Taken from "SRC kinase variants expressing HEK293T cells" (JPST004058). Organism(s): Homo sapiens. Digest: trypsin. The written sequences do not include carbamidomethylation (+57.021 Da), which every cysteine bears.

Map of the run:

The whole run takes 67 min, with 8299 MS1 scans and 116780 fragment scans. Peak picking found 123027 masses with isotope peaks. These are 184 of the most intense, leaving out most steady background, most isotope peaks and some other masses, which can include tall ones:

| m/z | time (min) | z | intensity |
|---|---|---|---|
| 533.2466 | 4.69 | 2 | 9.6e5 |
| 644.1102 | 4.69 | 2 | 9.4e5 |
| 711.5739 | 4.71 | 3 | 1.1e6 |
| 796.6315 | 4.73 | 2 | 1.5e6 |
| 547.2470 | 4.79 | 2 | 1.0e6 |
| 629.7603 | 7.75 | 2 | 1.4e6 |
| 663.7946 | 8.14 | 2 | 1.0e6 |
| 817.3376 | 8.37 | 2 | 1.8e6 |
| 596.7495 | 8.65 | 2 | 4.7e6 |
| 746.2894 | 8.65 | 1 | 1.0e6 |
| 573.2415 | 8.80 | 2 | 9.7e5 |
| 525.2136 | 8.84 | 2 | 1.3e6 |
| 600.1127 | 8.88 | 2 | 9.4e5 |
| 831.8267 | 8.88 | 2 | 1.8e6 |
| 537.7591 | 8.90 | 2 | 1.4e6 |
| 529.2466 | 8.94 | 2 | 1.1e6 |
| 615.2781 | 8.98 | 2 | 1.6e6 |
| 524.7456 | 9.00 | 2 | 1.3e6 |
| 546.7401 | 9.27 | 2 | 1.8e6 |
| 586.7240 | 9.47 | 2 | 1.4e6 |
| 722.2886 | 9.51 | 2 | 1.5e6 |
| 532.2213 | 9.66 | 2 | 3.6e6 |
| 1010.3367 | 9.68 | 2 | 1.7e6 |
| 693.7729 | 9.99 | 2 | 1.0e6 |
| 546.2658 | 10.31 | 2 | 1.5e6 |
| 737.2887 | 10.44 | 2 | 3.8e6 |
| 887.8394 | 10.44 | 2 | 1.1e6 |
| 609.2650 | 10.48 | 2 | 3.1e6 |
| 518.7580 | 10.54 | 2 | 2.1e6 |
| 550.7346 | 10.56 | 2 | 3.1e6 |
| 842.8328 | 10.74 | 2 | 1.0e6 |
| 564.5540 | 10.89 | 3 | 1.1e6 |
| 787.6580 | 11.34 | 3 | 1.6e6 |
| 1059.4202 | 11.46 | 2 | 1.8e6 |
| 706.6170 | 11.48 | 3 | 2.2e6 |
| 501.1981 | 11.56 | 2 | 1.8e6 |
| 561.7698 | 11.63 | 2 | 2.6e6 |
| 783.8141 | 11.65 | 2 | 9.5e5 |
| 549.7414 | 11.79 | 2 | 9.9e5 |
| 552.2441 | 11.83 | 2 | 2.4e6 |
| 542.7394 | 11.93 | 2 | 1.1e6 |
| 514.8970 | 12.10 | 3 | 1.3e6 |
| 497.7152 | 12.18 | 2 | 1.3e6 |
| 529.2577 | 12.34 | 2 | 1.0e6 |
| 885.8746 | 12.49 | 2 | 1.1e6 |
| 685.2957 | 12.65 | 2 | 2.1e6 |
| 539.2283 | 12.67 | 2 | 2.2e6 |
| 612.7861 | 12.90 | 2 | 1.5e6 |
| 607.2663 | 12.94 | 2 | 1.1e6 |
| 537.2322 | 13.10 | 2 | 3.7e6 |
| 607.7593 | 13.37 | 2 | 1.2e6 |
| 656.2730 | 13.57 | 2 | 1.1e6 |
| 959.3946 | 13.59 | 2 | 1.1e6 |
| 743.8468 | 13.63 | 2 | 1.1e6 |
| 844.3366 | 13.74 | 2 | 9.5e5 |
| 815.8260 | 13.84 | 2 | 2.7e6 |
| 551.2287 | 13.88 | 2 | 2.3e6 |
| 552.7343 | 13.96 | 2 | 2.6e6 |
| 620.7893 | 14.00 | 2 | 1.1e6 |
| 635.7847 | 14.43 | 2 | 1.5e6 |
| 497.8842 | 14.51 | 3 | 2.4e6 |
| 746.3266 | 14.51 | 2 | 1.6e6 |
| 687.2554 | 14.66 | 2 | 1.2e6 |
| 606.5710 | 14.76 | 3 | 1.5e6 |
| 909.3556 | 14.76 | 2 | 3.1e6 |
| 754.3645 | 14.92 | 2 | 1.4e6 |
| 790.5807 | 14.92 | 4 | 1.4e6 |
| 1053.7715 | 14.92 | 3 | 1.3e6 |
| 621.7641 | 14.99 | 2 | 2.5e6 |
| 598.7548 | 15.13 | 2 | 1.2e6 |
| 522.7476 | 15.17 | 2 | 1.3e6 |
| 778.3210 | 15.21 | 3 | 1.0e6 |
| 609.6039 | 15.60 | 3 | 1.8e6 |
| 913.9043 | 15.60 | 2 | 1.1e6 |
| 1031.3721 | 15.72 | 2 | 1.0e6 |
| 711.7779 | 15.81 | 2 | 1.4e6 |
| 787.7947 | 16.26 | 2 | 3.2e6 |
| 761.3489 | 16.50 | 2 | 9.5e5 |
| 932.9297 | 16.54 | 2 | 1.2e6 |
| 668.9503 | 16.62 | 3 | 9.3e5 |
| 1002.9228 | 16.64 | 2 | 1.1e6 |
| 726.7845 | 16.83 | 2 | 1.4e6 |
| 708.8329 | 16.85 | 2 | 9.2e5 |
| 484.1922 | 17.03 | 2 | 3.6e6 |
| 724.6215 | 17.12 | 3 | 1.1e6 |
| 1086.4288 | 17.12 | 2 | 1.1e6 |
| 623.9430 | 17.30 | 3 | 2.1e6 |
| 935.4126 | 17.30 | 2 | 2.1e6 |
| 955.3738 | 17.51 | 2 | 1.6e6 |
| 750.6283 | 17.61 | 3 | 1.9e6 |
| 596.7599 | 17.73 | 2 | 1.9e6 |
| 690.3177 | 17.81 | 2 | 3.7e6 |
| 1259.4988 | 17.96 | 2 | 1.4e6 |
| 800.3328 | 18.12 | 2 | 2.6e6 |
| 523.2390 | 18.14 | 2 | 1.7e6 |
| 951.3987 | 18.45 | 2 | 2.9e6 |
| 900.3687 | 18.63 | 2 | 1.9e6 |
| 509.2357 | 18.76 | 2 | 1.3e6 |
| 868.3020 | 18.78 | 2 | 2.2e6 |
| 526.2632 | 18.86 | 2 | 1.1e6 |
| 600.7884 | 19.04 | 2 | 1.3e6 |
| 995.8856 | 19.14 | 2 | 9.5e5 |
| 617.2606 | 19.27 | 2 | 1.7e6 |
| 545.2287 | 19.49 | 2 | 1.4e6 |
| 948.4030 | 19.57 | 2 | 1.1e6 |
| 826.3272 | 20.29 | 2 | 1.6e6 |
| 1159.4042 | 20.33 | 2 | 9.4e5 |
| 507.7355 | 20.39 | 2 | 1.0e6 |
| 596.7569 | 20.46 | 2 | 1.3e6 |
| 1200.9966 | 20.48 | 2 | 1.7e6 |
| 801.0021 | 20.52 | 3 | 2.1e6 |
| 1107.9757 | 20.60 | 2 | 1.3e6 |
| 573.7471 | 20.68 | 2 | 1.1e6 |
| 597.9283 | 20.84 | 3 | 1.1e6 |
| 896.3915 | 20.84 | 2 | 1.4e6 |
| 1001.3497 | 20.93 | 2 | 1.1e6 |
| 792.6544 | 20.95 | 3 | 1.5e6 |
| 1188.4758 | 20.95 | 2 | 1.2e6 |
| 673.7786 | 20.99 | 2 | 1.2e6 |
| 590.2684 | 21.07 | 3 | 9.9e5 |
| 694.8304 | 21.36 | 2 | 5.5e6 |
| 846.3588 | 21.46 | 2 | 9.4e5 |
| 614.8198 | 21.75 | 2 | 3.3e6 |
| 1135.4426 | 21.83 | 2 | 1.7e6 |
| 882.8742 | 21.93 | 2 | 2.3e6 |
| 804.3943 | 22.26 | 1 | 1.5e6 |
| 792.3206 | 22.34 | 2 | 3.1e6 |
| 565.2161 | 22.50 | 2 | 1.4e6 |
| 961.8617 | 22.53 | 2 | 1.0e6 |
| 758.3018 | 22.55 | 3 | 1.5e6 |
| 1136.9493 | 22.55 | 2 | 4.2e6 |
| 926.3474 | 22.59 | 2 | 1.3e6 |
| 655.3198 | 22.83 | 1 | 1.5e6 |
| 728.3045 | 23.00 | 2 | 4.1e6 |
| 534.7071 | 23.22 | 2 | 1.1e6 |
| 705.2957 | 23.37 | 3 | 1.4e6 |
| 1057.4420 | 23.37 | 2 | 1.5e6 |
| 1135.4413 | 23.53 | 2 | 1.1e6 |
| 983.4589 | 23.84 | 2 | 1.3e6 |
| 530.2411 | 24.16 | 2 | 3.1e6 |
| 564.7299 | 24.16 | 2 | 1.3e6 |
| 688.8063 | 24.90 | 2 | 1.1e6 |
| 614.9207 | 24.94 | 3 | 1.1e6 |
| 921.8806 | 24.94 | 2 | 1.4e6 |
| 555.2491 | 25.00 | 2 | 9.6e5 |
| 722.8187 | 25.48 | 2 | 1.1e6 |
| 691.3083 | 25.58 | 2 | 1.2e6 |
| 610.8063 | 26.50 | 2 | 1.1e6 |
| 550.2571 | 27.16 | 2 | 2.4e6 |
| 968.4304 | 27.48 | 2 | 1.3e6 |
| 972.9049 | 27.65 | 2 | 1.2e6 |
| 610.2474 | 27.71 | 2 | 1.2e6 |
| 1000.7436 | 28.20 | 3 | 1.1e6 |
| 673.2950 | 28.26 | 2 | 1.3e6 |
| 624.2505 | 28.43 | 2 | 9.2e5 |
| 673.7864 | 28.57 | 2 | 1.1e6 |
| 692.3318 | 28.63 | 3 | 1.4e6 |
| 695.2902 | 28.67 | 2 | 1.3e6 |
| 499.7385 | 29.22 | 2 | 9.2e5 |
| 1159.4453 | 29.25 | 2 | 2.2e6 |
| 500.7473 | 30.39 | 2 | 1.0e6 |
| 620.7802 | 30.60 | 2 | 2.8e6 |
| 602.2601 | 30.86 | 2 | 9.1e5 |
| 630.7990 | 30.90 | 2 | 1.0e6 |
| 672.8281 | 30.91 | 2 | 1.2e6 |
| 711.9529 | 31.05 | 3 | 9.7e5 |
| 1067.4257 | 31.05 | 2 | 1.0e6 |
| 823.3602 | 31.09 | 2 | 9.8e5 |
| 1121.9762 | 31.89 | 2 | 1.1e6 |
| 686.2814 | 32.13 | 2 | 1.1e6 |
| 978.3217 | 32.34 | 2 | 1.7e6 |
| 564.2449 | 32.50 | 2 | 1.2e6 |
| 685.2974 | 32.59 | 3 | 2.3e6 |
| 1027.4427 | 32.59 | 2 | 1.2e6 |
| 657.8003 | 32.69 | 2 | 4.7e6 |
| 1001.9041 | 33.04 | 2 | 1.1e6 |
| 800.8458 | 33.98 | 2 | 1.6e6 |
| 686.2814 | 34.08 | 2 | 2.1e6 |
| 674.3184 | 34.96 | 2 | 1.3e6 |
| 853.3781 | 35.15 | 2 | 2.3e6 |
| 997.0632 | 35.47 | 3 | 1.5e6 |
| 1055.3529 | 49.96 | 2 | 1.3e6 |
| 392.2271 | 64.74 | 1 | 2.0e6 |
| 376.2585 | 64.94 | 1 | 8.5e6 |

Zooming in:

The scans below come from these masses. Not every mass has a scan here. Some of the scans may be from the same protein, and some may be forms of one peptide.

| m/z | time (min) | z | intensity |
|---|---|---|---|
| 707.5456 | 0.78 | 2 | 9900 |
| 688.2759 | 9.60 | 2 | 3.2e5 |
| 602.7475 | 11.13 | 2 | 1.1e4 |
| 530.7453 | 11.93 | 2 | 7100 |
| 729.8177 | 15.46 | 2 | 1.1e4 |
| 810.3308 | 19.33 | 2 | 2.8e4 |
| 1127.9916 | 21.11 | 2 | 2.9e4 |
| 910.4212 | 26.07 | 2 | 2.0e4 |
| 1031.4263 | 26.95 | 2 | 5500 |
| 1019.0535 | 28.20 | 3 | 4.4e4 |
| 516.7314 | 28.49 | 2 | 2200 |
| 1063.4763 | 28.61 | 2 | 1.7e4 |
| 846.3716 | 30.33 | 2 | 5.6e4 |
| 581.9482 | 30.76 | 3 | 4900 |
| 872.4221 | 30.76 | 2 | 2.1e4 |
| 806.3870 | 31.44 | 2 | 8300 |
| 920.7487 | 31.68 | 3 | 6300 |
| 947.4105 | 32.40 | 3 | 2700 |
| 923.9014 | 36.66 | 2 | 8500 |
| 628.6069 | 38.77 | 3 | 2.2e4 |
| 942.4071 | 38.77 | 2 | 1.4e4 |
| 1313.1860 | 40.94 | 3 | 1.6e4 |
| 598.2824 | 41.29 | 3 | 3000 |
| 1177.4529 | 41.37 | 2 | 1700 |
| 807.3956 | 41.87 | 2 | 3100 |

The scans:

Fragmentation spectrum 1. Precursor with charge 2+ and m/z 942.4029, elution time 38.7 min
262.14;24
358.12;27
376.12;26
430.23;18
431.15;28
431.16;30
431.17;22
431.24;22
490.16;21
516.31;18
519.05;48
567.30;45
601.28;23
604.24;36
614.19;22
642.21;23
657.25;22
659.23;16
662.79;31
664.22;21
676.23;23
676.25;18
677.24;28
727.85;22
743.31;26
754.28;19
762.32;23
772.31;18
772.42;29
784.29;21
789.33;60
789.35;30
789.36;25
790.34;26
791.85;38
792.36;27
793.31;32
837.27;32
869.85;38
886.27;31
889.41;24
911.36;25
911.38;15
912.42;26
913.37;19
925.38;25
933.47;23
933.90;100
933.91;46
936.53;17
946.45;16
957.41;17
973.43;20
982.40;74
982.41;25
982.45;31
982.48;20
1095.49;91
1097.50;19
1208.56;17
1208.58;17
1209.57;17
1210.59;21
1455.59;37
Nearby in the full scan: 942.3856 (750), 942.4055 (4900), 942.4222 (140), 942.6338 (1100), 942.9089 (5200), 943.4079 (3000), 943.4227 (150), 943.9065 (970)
Possible identities: {"WDEMNILATY(+79.97)HPADK": 0.98}
Annotated peaks:
m/z 933.90: precursor-NH3++
m/z 1095.49: y9
m/z 982.40: y8
m/z 789.33: b6
m/z 567.30: y5
m/z 791.85: y13++
m/z 431.16: b3
m/z 376.12: int(DEM)
m/z 911.36: y7
m/z 262.14: y2
m/z 676.23: b5
m/z 490.16: int(DEMN)
m/z 973.43: b8
m/z 772.31: b6-NH3
m/z 430.23: y4
m/z 1208.58: y10
m/z 659.23: b5-NH3

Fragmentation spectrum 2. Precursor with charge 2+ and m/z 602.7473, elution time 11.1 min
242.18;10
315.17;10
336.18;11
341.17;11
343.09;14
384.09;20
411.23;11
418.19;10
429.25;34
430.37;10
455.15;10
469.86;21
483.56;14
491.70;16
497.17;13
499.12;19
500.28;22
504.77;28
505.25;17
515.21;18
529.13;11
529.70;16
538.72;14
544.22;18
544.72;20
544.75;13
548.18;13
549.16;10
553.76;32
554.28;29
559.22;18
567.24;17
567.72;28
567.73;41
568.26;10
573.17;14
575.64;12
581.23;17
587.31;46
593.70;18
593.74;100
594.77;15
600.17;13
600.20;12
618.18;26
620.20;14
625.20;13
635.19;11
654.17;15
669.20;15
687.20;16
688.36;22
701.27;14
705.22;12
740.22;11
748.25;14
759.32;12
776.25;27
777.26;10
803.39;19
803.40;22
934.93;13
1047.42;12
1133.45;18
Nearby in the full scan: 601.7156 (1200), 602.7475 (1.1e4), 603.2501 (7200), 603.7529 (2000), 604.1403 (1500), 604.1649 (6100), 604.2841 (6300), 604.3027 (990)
Possible identities: {"ASY(+79.97)DTSAPNAK": 0.98}
Annotated peaks:
m/z 593.74: precursor-H2O++
m/z 587.31: y6
m/z 429.25: y4
m/z 553.76: precursor-H3PO4++
m/z 776.25: b7
m/z 618.18: b5
m/z 500.28: y5
m/z 688.36: y7
m/z 384.09: b3-H2O
m/z 803.39: y8
m/z 499.12: b4-H2O
m/z 1133.45: y10
m/z 687.20: b6-H2O
m/z 600.17: b5-H2O
m/z 336.18: y7-NH3++
m/z 411.23: y4-H2O
m/z 315.17: y3-NH3

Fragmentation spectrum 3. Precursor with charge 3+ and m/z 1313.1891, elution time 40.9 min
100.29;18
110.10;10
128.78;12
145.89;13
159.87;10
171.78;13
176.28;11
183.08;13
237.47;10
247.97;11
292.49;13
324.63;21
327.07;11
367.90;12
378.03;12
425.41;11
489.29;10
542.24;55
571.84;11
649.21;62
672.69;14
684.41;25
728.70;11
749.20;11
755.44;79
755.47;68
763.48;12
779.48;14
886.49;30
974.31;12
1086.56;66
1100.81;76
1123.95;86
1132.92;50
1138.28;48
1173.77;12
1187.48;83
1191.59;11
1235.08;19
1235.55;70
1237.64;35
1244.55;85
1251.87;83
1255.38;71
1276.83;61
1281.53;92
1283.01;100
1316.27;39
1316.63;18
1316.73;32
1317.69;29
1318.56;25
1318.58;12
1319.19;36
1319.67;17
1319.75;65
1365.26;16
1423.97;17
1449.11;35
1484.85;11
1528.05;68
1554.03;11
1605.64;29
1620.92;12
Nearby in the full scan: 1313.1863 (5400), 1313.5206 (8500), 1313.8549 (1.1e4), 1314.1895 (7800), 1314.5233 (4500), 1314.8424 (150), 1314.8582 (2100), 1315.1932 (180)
Possible identities: {"IDEPSTPY(+79.97)HSM(+15.99)MGDDEDACSDTEATEAMAPDILAR": 0.20, "IDEPST(+79.97)PYHSM(+15.99)MGDDEDACSDTEATEAMAPDILAR": 0.10, "IDEPST(+79.97)PYHSMM(+15.99)GDDEDACSDTEATEAMAPDILAR": 0.10, "IDEPS(+79.97)TPYHSM(+15.99)MGDDEDACSDTEATEAMAPDILAR": 0.05}
Annotated peaks (top candidate):
m/z 755.44: y7
m/z 1086.56: y10
m/z 542.24: b5
m/z 886.49: y8
m/z 684.41: y6

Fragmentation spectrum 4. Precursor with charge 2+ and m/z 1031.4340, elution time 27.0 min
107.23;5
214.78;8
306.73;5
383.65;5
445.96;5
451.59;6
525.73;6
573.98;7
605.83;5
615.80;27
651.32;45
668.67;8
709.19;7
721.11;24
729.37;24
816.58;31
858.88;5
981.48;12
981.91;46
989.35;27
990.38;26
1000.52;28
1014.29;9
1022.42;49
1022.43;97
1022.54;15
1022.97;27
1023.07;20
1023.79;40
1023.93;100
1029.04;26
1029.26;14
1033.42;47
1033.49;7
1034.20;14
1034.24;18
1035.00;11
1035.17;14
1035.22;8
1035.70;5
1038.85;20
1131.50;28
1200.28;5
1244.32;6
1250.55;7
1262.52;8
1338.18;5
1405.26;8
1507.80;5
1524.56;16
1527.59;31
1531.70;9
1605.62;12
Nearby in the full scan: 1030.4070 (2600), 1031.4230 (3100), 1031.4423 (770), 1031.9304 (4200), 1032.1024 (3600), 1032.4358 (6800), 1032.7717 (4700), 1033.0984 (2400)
Possible identities: {"EPPTIRPNS(+79.97)PY(+79.97)DLCSR": 0.50, "EPPT(+79.97)IRPNSPY(+79.97)DLCSR": 0.10}
Annotated peaks (top candidate):
m/z 1022.42: precursor-H2O++
m/z 1527.59: b12
m/z 990.38: y7
m/z 1524.56: y11

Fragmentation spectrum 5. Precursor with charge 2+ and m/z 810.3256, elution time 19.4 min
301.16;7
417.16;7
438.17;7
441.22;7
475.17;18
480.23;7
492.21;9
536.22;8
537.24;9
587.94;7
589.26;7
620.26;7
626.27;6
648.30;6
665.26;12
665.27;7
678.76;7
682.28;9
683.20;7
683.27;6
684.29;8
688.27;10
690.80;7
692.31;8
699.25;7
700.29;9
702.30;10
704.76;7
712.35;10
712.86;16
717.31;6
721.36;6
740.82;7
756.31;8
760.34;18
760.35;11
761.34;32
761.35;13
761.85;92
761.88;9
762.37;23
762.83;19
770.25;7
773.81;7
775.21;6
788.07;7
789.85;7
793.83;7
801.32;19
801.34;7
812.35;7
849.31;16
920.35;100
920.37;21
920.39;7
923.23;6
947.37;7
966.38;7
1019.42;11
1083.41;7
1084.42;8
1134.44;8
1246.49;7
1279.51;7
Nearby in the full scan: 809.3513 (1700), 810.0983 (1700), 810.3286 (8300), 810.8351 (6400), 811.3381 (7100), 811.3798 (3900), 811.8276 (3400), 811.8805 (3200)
Possible identities: {"GTSQYYPSY(+79.97)SGSSR": 0.50}
Annotated peaks:
m/z 920.35: y8
m/z 761.34: precursor-H3PO4++
m/z 801.32: precursor-H2O++
m/z 682.28: b6-H2O
m/z 700.29: b6
m/z 537.24: b5
m/z 1084.42: y9 isotope
m/z 678.76: y11-H2O++
m/z 1246.49: y10
m/z 1083.41: y9
m/z 683.27: b6-NH3

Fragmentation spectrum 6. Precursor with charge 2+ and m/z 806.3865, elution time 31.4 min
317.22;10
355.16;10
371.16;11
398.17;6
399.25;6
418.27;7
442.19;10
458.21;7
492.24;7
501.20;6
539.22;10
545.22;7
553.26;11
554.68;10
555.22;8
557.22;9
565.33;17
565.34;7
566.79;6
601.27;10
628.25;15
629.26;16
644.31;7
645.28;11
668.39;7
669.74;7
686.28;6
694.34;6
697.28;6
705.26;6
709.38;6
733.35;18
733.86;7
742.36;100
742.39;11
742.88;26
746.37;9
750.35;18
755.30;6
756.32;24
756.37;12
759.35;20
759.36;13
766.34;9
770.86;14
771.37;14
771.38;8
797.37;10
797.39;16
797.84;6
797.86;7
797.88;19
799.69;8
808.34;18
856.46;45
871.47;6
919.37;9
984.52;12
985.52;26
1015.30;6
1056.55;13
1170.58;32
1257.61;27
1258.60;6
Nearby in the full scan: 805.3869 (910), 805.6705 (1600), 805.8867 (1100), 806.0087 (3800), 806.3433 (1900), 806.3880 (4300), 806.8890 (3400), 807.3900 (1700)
Possible identities: {"AGPESDAQYQFTGIK": 0.99}
Annotated peaks:
m/z 742.36: y13++
m/z 856.46: y7
m/z 1170.58: y10
m/z 1257.61: y11
m/z 756.32: b8
m/z 797.88: precursor-NH3++
m/z 733.35: y13-H2O++
m/z 565.33: y5
m/z 797.39: precursor-H2O++
m/z 628.25: b7
m/z 770.86: y14++
m/z 984.52: y8
m/z 371.16: int(GPES)
m/z 355.16: b4
m/z 442.19: b5
m/z 317.22: y3
m/z 539.22: b6-H2O
m/z 919.37: b9
m/z 557.22: b6
m/z 418.27: y4

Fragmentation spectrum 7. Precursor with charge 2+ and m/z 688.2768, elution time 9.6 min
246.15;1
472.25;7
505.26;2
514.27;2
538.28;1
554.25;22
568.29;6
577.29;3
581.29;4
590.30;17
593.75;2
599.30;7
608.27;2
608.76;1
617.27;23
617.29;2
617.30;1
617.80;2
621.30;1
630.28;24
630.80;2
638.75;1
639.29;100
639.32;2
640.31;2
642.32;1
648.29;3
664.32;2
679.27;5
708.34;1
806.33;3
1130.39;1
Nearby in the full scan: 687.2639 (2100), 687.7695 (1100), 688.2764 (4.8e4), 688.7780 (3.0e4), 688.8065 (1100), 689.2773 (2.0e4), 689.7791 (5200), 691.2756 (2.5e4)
Possible identities: {"TS(+79.97)PGGRTS(+79.97)PEAR": 0.85}
Annotated peaks:
m/z 639.29: precursor-H3PO4++
m/z 554.25: y10++
m/z 472.25: y4
m/z 679.27: precursor-H2O++
m/z 806.33: b8-H3PO4
m/z 639.32: b7-H3PO4
m/z 505.26: y10-H3PO4++
m/z 538.28: b6-H3PO4
m/z 246.15: y2
m/z 642.32: y6-H3PO4
m/z 1130.39: b10

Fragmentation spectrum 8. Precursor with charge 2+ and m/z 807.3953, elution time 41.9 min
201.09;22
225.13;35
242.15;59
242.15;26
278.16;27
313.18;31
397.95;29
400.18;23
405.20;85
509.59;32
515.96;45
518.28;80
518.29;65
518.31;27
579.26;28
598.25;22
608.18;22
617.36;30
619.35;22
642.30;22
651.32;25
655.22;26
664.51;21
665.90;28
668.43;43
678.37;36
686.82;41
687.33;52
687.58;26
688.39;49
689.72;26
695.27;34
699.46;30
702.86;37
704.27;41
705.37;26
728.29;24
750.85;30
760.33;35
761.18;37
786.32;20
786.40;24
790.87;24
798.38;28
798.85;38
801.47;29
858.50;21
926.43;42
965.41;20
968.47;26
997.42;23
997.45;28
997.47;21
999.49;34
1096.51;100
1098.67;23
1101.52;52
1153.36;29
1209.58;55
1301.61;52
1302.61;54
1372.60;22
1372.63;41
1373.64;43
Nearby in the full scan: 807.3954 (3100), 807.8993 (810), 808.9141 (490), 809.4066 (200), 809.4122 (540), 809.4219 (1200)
Possible identities: {"IQAAEY(+79.97)GLAVLEEK": 0.99}
Annotated peaks:
m/z 1096.51: b10
m/z 405.20: y3
m/z 518.28: y4
m/z 242.15: b2
m/z 1209.58: b11
m/z 1302.61: y11 isotope
m/z 687.33: y12++ isotope
m/z 1301.61: y11
m/z 1101.52: y9
m/z 688.39: y6
m/z 1373.64: y12 isotope
m/z 686.82: y12++
m/z 1372.63: y12
m/z 225.13: b2-NH3
m/z 313.18: b3
m/z 617.36: y5
m/z 750.85: y13++
m/z 801.47: y7
m/z 997.45: b9
m/z 798.38: precursor-H2O++
m/z 651.32: y11++
m/z 642.30: y11-H2O++
m/z 858.50: y8

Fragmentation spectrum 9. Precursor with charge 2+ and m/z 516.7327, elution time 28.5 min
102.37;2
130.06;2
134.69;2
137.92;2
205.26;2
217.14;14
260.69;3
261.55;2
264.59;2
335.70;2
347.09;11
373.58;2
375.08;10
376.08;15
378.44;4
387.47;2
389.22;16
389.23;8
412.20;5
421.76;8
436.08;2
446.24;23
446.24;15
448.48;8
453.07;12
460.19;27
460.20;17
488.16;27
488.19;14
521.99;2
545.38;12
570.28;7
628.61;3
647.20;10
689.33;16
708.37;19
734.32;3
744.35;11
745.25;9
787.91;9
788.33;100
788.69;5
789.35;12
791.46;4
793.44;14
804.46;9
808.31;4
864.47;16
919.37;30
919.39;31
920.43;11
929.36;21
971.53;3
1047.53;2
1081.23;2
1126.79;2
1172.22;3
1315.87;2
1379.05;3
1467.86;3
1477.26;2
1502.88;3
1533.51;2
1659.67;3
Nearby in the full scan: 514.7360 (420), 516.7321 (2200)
Possible identities: {"IMY(+79.97)VGDVR": 0.98}
Annotated peaks:
m/z 788.33: y6
m/z 919.37: y7
m/z 488.16: b3
m/z 460.19: y7++
m/z 446.24: y4
m/z 389.22: y3

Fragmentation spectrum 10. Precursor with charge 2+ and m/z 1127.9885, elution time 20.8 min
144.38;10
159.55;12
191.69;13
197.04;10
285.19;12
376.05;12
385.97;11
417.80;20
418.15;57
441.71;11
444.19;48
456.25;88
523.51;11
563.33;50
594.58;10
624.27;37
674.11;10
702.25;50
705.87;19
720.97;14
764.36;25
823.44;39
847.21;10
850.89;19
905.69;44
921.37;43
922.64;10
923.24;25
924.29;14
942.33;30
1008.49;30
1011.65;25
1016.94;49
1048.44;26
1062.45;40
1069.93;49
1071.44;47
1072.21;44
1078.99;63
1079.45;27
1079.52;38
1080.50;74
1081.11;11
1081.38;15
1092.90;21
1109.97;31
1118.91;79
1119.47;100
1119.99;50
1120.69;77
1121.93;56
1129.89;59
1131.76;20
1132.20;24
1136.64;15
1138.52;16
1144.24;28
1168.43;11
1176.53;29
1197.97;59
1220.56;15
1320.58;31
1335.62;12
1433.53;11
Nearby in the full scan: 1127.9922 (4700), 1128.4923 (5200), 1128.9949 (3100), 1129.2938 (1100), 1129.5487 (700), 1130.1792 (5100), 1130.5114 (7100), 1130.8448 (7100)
Possible identities: no peptide assigned

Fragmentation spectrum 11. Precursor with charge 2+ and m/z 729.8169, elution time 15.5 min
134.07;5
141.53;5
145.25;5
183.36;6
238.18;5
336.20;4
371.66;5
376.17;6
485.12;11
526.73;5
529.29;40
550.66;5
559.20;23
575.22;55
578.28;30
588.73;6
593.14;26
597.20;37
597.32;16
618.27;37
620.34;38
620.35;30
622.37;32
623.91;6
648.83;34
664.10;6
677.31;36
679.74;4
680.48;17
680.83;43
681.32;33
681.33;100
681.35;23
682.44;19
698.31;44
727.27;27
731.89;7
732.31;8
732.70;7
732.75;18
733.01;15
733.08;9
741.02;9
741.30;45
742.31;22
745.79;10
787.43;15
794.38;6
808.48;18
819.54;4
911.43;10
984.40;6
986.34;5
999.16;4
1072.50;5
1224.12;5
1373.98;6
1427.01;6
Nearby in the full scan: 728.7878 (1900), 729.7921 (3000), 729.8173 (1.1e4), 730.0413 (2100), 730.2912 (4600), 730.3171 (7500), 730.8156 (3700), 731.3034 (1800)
Possible identities: unknown

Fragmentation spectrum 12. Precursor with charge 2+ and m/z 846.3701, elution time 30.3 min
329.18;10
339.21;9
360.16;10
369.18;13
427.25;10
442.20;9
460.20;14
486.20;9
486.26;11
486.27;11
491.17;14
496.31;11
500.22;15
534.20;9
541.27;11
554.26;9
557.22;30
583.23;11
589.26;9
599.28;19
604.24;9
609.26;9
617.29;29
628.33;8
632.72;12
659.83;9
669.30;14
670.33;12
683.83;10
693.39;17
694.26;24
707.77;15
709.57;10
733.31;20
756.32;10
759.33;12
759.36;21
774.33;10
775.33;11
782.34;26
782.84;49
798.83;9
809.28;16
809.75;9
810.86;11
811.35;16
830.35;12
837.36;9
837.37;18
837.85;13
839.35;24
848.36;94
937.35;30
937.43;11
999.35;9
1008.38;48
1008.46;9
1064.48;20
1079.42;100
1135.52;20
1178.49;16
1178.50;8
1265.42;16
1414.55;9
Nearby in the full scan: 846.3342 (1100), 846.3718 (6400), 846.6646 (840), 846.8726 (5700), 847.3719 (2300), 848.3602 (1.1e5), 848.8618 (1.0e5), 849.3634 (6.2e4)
Compared with scan 6, this peptide measures about 79.97 Da heavier. Shared peaks include scan 6's b5, b6 and b8. Shifted by that mass, divided by the ion's charge: scan 6's b9 to 999.35, y8 to 1064.48, y13++ to 782.34, y14++ to 810.86.
Possible identities: {"AGPESDAQY(+79.97)QFTGIK": 0.99}
Annotated peaks:
m/z 782.84: y13++ isotope
m/z 557.22: b6
m/z 782.34: y13++
m/z 1064.48: y8
m/z 1135.52: y9
m/z 837.37: precursor-H2O++
m/z 693.39: y6
m/z 669.30: y11++
m/z 460.20: y7-NH3++
m/z 837.85: precursor-NH3++
m/z 810.86: y14++
m/z 756.32: b8
m/z 999.35: b9
m/z 442.20: b5
m/z 1414.55: b13-H2O

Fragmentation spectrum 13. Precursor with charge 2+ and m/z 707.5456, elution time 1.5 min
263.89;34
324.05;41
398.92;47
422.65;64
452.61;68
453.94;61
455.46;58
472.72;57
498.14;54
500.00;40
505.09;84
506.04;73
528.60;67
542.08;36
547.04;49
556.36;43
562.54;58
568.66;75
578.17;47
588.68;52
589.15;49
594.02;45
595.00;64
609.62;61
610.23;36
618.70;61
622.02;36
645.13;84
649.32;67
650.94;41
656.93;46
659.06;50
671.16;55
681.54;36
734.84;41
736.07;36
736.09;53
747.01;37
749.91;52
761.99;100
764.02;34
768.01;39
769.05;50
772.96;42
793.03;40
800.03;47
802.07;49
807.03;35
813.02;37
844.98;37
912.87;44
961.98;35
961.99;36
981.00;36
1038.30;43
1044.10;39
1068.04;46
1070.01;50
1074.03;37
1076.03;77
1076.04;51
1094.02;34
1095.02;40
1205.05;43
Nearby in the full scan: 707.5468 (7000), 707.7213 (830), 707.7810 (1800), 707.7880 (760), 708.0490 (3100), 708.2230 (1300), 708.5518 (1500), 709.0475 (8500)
Possible identities: no peptide assigned

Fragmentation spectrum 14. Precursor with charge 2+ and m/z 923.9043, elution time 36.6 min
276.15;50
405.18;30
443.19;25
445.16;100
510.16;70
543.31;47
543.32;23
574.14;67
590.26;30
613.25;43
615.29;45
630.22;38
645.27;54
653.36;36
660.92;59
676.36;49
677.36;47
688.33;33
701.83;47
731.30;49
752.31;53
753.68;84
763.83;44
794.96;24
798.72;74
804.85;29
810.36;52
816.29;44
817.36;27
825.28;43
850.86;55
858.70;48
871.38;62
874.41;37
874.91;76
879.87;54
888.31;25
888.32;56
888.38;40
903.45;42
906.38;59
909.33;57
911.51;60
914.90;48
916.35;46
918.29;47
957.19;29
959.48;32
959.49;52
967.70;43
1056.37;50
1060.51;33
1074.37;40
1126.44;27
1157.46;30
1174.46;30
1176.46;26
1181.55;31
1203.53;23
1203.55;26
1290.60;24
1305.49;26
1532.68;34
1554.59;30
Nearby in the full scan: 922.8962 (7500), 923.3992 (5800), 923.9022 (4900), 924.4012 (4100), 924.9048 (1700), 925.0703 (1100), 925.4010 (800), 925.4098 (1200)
Possible identities: no peptide assigned

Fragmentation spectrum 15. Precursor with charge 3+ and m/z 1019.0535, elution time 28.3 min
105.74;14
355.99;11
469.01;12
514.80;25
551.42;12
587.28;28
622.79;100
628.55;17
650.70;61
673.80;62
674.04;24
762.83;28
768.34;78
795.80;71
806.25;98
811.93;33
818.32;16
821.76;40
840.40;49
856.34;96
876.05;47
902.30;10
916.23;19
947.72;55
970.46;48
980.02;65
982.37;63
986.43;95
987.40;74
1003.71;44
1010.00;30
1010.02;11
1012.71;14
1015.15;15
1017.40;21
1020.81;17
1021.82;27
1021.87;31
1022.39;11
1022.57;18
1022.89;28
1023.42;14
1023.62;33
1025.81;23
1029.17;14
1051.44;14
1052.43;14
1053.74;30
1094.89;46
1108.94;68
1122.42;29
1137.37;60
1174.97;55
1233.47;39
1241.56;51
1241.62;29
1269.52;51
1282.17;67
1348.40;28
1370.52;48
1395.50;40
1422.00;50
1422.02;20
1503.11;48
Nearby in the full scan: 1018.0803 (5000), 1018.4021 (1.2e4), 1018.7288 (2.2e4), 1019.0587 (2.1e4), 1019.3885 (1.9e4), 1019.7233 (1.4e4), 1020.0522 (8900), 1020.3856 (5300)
Possible identities: unidentified

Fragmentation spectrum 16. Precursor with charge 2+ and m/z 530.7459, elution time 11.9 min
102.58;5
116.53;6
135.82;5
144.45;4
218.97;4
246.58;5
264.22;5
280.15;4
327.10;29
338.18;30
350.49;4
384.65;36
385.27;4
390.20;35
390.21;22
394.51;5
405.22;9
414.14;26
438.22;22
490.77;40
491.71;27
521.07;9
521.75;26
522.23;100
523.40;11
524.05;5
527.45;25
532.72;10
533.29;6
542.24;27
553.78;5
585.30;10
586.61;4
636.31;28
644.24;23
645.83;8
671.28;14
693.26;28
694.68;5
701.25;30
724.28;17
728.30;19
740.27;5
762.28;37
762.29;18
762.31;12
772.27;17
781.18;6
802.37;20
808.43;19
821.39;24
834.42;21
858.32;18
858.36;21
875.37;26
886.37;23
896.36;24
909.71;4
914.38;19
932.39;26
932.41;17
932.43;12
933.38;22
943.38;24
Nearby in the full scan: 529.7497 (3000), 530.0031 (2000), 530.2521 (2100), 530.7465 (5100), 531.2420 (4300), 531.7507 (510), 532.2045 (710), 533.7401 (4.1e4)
Possible identities: {"KGLY(+79.97)EGTGR": 0.99}
Annotated peaks:
m/z 522.23: precursor-NH3++
m/z 762.28: y6
m/z 542.24: b4
m/z 521.75: precursor-H2O++
m/z 875.37: y7
m/z 932.39: y8
m/z 886.37: b8
m/z 390.21: y4
m/z 728.30: b6
m/z 914.38: y8-H2O
m/z 671.28: b5

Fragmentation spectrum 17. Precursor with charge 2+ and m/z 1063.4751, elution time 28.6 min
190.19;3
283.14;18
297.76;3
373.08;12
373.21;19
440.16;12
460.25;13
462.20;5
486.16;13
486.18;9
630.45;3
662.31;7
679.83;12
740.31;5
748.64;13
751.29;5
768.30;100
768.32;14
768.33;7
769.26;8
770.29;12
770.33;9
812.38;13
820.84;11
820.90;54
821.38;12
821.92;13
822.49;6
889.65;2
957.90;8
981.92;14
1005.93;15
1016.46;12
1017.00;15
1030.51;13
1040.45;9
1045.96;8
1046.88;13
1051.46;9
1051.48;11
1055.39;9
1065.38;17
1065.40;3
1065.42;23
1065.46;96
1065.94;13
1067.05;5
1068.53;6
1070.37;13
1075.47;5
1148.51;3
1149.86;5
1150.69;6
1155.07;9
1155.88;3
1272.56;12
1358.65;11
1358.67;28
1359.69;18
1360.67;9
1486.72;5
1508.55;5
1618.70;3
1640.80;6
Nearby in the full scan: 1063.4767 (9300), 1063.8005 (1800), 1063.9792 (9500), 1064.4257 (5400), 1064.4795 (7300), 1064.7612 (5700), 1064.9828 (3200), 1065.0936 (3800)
Possible identities: {"EY(+79.97)IPGQPPLSQSSDSSPTR": 0.90}
Annotated peaks:
m/z 768.30: b6
m/z 820.90: y16++
m/z 373.21: y3
m/z 283.14: int(PGQ)
m/z 460.25: y4
m/z 486.16: b3
m/z 812.38: y16-NH3++
m/z 373.08: b2
m/z 1272.56: b11-H2O
m/z 679.83: y13++
m/z 1358.65: y13
m/z 1051.46: y10
m/z 662.31: y6
m/z 1640.80: y16
m/z 1486.72: y14
m/z 1075.47: b9

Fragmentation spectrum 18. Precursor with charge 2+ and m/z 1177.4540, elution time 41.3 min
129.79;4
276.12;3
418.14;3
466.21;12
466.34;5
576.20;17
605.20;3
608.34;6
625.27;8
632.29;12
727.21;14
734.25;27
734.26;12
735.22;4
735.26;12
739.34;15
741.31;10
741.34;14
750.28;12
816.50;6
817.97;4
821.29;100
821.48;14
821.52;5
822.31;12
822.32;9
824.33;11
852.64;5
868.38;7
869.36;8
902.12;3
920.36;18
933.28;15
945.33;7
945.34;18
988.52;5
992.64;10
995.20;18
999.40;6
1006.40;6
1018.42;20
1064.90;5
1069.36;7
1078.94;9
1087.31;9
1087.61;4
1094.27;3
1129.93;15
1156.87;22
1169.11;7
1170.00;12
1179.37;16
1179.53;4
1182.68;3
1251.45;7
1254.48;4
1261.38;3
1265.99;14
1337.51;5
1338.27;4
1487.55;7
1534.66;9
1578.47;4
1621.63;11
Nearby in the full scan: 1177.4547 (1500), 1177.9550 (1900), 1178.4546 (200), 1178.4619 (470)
Possible identities: {"GFFICDQPY(+79.97)EPVSPY(+79.97)SCK": 0.80, "GFFICDQPY(+79.97)EPVSPYS(+79.97)CK": 0.10}
Annotated peaks (top candidate):
m/z 821.29: y6
m/z 920.36: y7
m/z 735.26: y11-NH3++
m/z 734.26: y5
m/z 625.27: b5
m/z 945.33: y14++
m/z 868.38: b7
m/z 999.40: y8-H2O
m/z 1337.51: b10

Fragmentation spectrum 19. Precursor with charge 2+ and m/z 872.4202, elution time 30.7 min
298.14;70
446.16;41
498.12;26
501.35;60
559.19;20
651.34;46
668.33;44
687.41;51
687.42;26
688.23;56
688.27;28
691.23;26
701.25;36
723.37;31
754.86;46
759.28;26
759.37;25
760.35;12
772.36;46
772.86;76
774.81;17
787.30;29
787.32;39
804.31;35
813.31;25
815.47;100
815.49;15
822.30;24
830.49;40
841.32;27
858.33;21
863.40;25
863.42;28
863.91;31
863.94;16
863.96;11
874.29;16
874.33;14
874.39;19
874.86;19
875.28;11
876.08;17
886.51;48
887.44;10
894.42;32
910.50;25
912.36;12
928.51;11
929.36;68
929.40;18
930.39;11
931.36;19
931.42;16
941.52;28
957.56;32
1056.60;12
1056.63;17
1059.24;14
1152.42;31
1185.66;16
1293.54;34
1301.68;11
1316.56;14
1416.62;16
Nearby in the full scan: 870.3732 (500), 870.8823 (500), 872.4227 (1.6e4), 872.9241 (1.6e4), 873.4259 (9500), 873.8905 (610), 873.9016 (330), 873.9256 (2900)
Possible identities: {"SLY(+79.97)DEVAAQGEVVRK": 0.99}
Annotated peaks:
m/z 815.47: y7
m/z 772.86: y13++ isotope
m/z 929.36: b8
m/z 501.35: y4
m/z 688.23: b5
m/z 886.51: y8
m/z 772.36: y13++
m/z 957.56: y9
m/z 863.91: precursor-NH3++
m/z 787.30: b6
m/z 863.42: precursor-H2O++
m/z 687.42: y6
m/z 858.33: b7
m/z 559.19: b4
m/z 1185.66: y11
m/z 1056.60: y10

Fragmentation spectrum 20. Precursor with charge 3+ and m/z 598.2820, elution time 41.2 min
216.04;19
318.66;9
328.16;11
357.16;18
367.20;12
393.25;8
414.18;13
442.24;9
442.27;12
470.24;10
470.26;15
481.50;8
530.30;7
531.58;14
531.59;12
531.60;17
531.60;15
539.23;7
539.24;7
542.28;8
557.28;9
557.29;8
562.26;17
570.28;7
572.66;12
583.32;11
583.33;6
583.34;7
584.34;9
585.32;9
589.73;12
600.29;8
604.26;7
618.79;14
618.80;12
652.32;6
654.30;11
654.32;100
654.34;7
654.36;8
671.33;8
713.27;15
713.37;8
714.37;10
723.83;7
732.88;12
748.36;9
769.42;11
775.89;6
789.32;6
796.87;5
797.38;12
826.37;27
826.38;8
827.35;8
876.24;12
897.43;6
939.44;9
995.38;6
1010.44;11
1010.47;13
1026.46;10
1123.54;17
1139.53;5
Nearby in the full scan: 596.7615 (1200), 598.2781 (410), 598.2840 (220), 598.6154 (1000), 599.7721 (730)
Possible identities: {"EAPCVLIY(+79.97)IPDGHTK": 0.99}
Annotated peaks:
m/z 654.32: y6
m/z 216.04: immonium Y(ph)
m/z 357.16: int(PCV)
m/z 562.26: y9++
m/z 1123.54: y9
m/z 367.20: y3-H2O
m/z 618.80: y10++
m/z 531.59: y13+++
m/z 1010.44: y8
m/z 1026.46: b8
m/z 748.36: y12++
m/z 318.66: y6-H2O++
m/z 442.24: y4
m/z 557.28: y5
m/z 539.23: b5-H2O
m/z 652.32: b6-H2O
m/z 583.33: int(PCVLI)
m/z 796.87: y13++
m/z 1139.53: b9

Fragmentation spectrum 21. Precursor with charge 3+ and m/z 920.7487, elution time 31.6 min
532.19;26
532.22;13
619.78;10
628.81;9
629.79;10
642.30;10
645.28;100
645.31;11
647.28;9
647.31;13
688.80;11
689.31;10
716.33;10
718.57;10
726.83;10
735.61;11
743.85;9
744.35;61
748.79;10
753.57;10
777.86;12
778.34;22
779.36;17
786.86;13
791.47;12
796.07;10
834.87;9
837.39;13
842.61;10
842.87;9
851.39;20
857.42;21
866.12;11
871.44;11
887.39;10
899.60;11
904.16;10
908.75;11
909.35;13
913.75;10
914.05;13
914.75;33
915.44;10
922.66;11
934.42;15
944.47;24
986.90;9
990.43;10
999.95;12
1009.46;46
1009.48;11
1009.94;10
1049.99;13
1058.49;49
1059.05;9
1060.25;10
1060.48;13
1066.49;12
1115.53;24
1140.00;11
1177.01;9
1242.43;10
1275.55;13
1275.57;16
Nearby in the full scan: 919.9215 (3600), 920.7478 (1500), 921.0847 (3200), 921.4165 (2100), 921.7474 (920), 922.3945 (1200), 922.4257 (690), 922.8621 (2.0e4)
Possible identities: {"ERPTPSLNNNCTTSEDSLVLY(+79.97)NR": 0.99}
Annotated peaks:
m/z 645.28: y4
m/z 744.35: y5
m/z 1058.49: b19++
m/z 914.75: precursor-H2O+++
m/z 532.19: y3
m/z 944.47: y7
m/z 778.34: b14-NH3++
m/z 857.42: y6
m/z 851.39: b15++
m/z 1275.57: y10
m/z 786.86: b14++
m/z 1049.99: b19-NH3++
m/z 999.95: b18-H2O++
m/z 777.86: b14-H2O++
m/z 688.80: y11++
m/z 990.43: y16++
m/z 642.30: b11++
m/z 842.87: b15-NH3++

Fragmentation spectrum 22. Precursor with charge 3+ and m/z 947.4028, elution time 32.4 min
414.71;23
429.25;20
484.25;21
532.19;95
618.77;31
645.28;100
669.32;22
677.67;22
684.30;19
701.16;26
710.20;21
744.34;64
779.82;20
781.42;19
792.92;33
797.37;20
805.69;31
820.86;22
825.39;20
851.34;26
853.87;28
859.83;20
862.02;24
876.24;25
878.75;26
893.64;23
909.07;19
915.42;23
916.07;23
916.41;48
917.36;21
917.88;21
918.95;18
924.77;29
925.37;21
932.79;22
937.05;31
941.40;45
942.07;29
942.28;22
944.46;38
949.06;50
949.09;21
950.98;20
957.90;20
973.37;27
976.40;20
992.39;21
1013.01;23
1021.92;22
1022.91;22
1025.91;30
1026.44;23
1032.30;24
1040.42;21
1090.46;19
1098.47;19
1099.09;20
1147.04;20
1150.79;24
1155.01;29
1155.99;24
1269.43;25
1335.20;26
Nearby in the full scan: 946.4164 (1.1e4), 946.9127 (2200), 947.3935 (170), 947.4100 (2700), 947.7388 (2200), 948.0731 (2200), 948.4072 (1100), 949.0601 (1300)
Possible identities: {"ERPTPSLNNNCTTS(+79.97)EDSLVLY(+79.97)NR": 0.45, "ERPTPSLNNNCT(+79.97)TSEDSLVLY(+79.97)NR": 0.20, "ERPTPSLNNNCTT(+79.97)SEDSLVLY(+79.97)NR": 0.20, "ERPTPS(+79.97)LNNNCTTSEDSLVLY(+79.97)NR": 0.05}
Annotated peaks (top candidate):
m/z 645.28: y4
m/z 532.19: y3
m/z 744.34: y5
m/z 941.40: precursor-H2O+++
m/z 944.46: y7
m/z 1155.01: b20++
m/z 973.37: y15++
m/z 484.25: b4
m/z 992.39: b17++
m/z 1040.42: b18-NH3++
m/z 1098.47: b19++
m/z 781.42: b7
m/z 684.30: b12-NH3++

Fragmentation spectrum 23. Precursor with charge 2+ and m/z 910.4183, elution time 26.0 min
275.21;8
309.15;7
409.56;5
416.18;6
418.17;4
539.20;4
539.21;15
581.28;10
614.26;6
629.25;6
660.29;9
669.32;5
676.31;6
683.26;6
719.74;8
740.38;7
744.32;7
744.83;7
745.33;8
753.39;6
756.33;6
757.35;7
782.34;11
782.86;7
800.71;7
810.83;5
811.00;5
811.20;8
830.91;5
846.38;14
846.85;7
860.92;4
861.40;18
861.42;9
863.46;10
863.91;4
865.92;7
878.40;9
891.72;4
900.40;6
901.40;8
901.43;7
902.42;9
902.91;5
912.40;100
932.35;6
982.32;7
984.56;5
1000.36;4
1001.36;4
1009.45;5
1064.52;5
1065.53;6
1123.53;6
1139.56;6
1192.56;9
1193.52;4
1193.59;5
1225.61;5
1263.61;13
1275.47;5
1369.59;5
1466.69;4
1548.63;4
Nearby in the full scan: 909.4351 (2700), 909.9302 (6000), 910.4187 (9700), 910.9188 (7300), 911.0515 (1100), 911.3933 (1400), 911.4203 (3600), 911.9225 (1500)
Relative to scan 12, the neutral mass is about 128.10 Da heavier. Shared peaks include scan 12's b8. Shifted by that mass, divided by the ion's charge: scan 12's y8 to 1192.56 (y9 here), y9 to 1263.61 (y10 here), y13++ to 846.38 (y14++ here).
Possible identities: {"AGPESDAQY(+79.97)QFTGIKK": 0.85}
Annotated peaks:
m/z 539.21: b6-H2O
m/z 846.38: y14++
m/z 1263.61: y10
m/z 861.42: precursor-H3PO4++
m/z 1192.56: y9
m/z 275.21: y2
m/z 901.40: precursor-H2O++
m/z 982.32: b9-NH3
m/z 756.33: b8
m/z 1065.53: y8 isotope
m/z 1064.52: y8

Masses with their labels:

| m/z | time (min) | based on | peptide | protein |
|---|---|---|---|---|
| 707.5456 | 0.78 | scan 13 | not assigned | - |
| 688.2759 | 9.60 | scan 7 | TS(+79.97)PGGRTS(+79.97)PEAR | BICD2 |
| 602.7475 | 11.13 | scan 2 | ASY(+79.97)DTSAPNAK | METTL14 |
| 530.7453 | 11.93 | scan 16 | KGLY(+79.97)EGTGR | DNMT3A (or a close relative) |
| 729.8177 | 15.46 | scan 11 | not assigned | - |
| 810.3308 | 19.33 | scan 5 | GTSQYYPSY(+79.97)SGSSR (only a guess) | TCF3 (or a close relative), if the peptide is right |
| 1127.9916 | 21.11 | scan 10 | not assigned | - |
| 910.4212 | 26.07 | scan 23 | AGPESDAQY(+79.97)QFTGIKK | ATP5MK |
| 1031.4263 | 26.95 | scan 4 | EPPTIRPNS(+79.97)PY(+79.97)DLCSR (only a guess) | USP28, if the peptide is right |
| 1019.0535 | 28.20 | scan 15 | not assigned | - |
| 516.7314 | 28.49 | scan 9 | IMY(+79.97)VGDVR | DNMT3A |
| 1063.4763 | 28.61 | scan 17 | EY(+79.97)IPGQPPLSQSSDSSPTR | EPRS1 |
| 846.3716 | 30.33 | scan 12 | AGPESDAQY(+79.97)QFTGIK | ATP5MK |
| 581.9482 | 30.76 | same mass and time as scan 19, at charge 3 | SLY(+79.97)DEVAAQGEVVRK | EPRS1 |
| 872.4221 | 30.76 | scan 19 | SLY(+79.97)DEVAAQGEVVRK | EPRS1 |
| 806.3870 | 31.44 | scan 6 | AGPESDAQYQFTGIK | ATP5MK |
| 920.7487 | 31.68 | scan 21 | ERPTPSLNNNCTTSEDSLVLY(+79.97)NR | EPRS1 |
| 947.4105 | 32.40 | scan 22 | ERPTPSLNNNCTTS(+79.97)EDSLVLY(+79.97)NR (site uncertain) | EPRS1 |
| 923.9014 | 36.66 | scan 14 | not assigned | - |
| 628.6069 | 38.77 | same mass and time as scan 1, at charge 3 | WDEMNILATY(+79.97)HPADK | PPP1R2 |
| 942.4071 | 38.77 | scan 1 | WDEMNILATY(+79.97)HPADK | PPP1R2 |
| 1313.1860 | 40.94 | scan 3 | IDEPSTPY(+79.97)HSM(+15.99)MGDDEDACSDTEATEAMAPDILAR (only a guess) | PPP1R2, if the peptide is right |
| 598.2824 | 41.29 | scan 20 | EAPCVLIY(+79.97)IPDGHTK | EPRS1 |
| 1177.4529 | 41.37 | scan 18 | GFFICDQPY(+79.97)EPVSPY(+79.97)SCK (site uncertain) | EPRS1 |
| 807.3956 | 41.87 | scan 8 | IQAAEY(+79.97)GLAVLEEK | BICD2 |

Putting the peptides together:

- Scans 6, 12 and 23: 2 peptides of ATP synthase F(0) complex subunit k, mitochondrial (ATP5MK, Q96IX5). These scans cover residues 2-17 of its 58 residues.
- Scans 7 and 8: 2 peptides of Protein bicaudal D homolog 2 (BICD2, Q8TD16). These scans cover residues 41-54 and 567-578 of its 824 residues.
- Scans 9 and 16: 2 peptides of DNA (cytosine-5)-methyltransferase 3A (DNMT3A, Q9Y6K1). These scans cover residues 681-688 and 721-729 of its 912 residues. 1 of the peptides could also come from a close relative.
- Scans 17, 18, 19, 20, 21 and 22: 5 peptides of Bifunctional glutamate/proline--tRNA ligase (EPRS1, P07814). These scans cover residues 676-708, 734-756, 825-839 and 871-889 of its 1512 residues.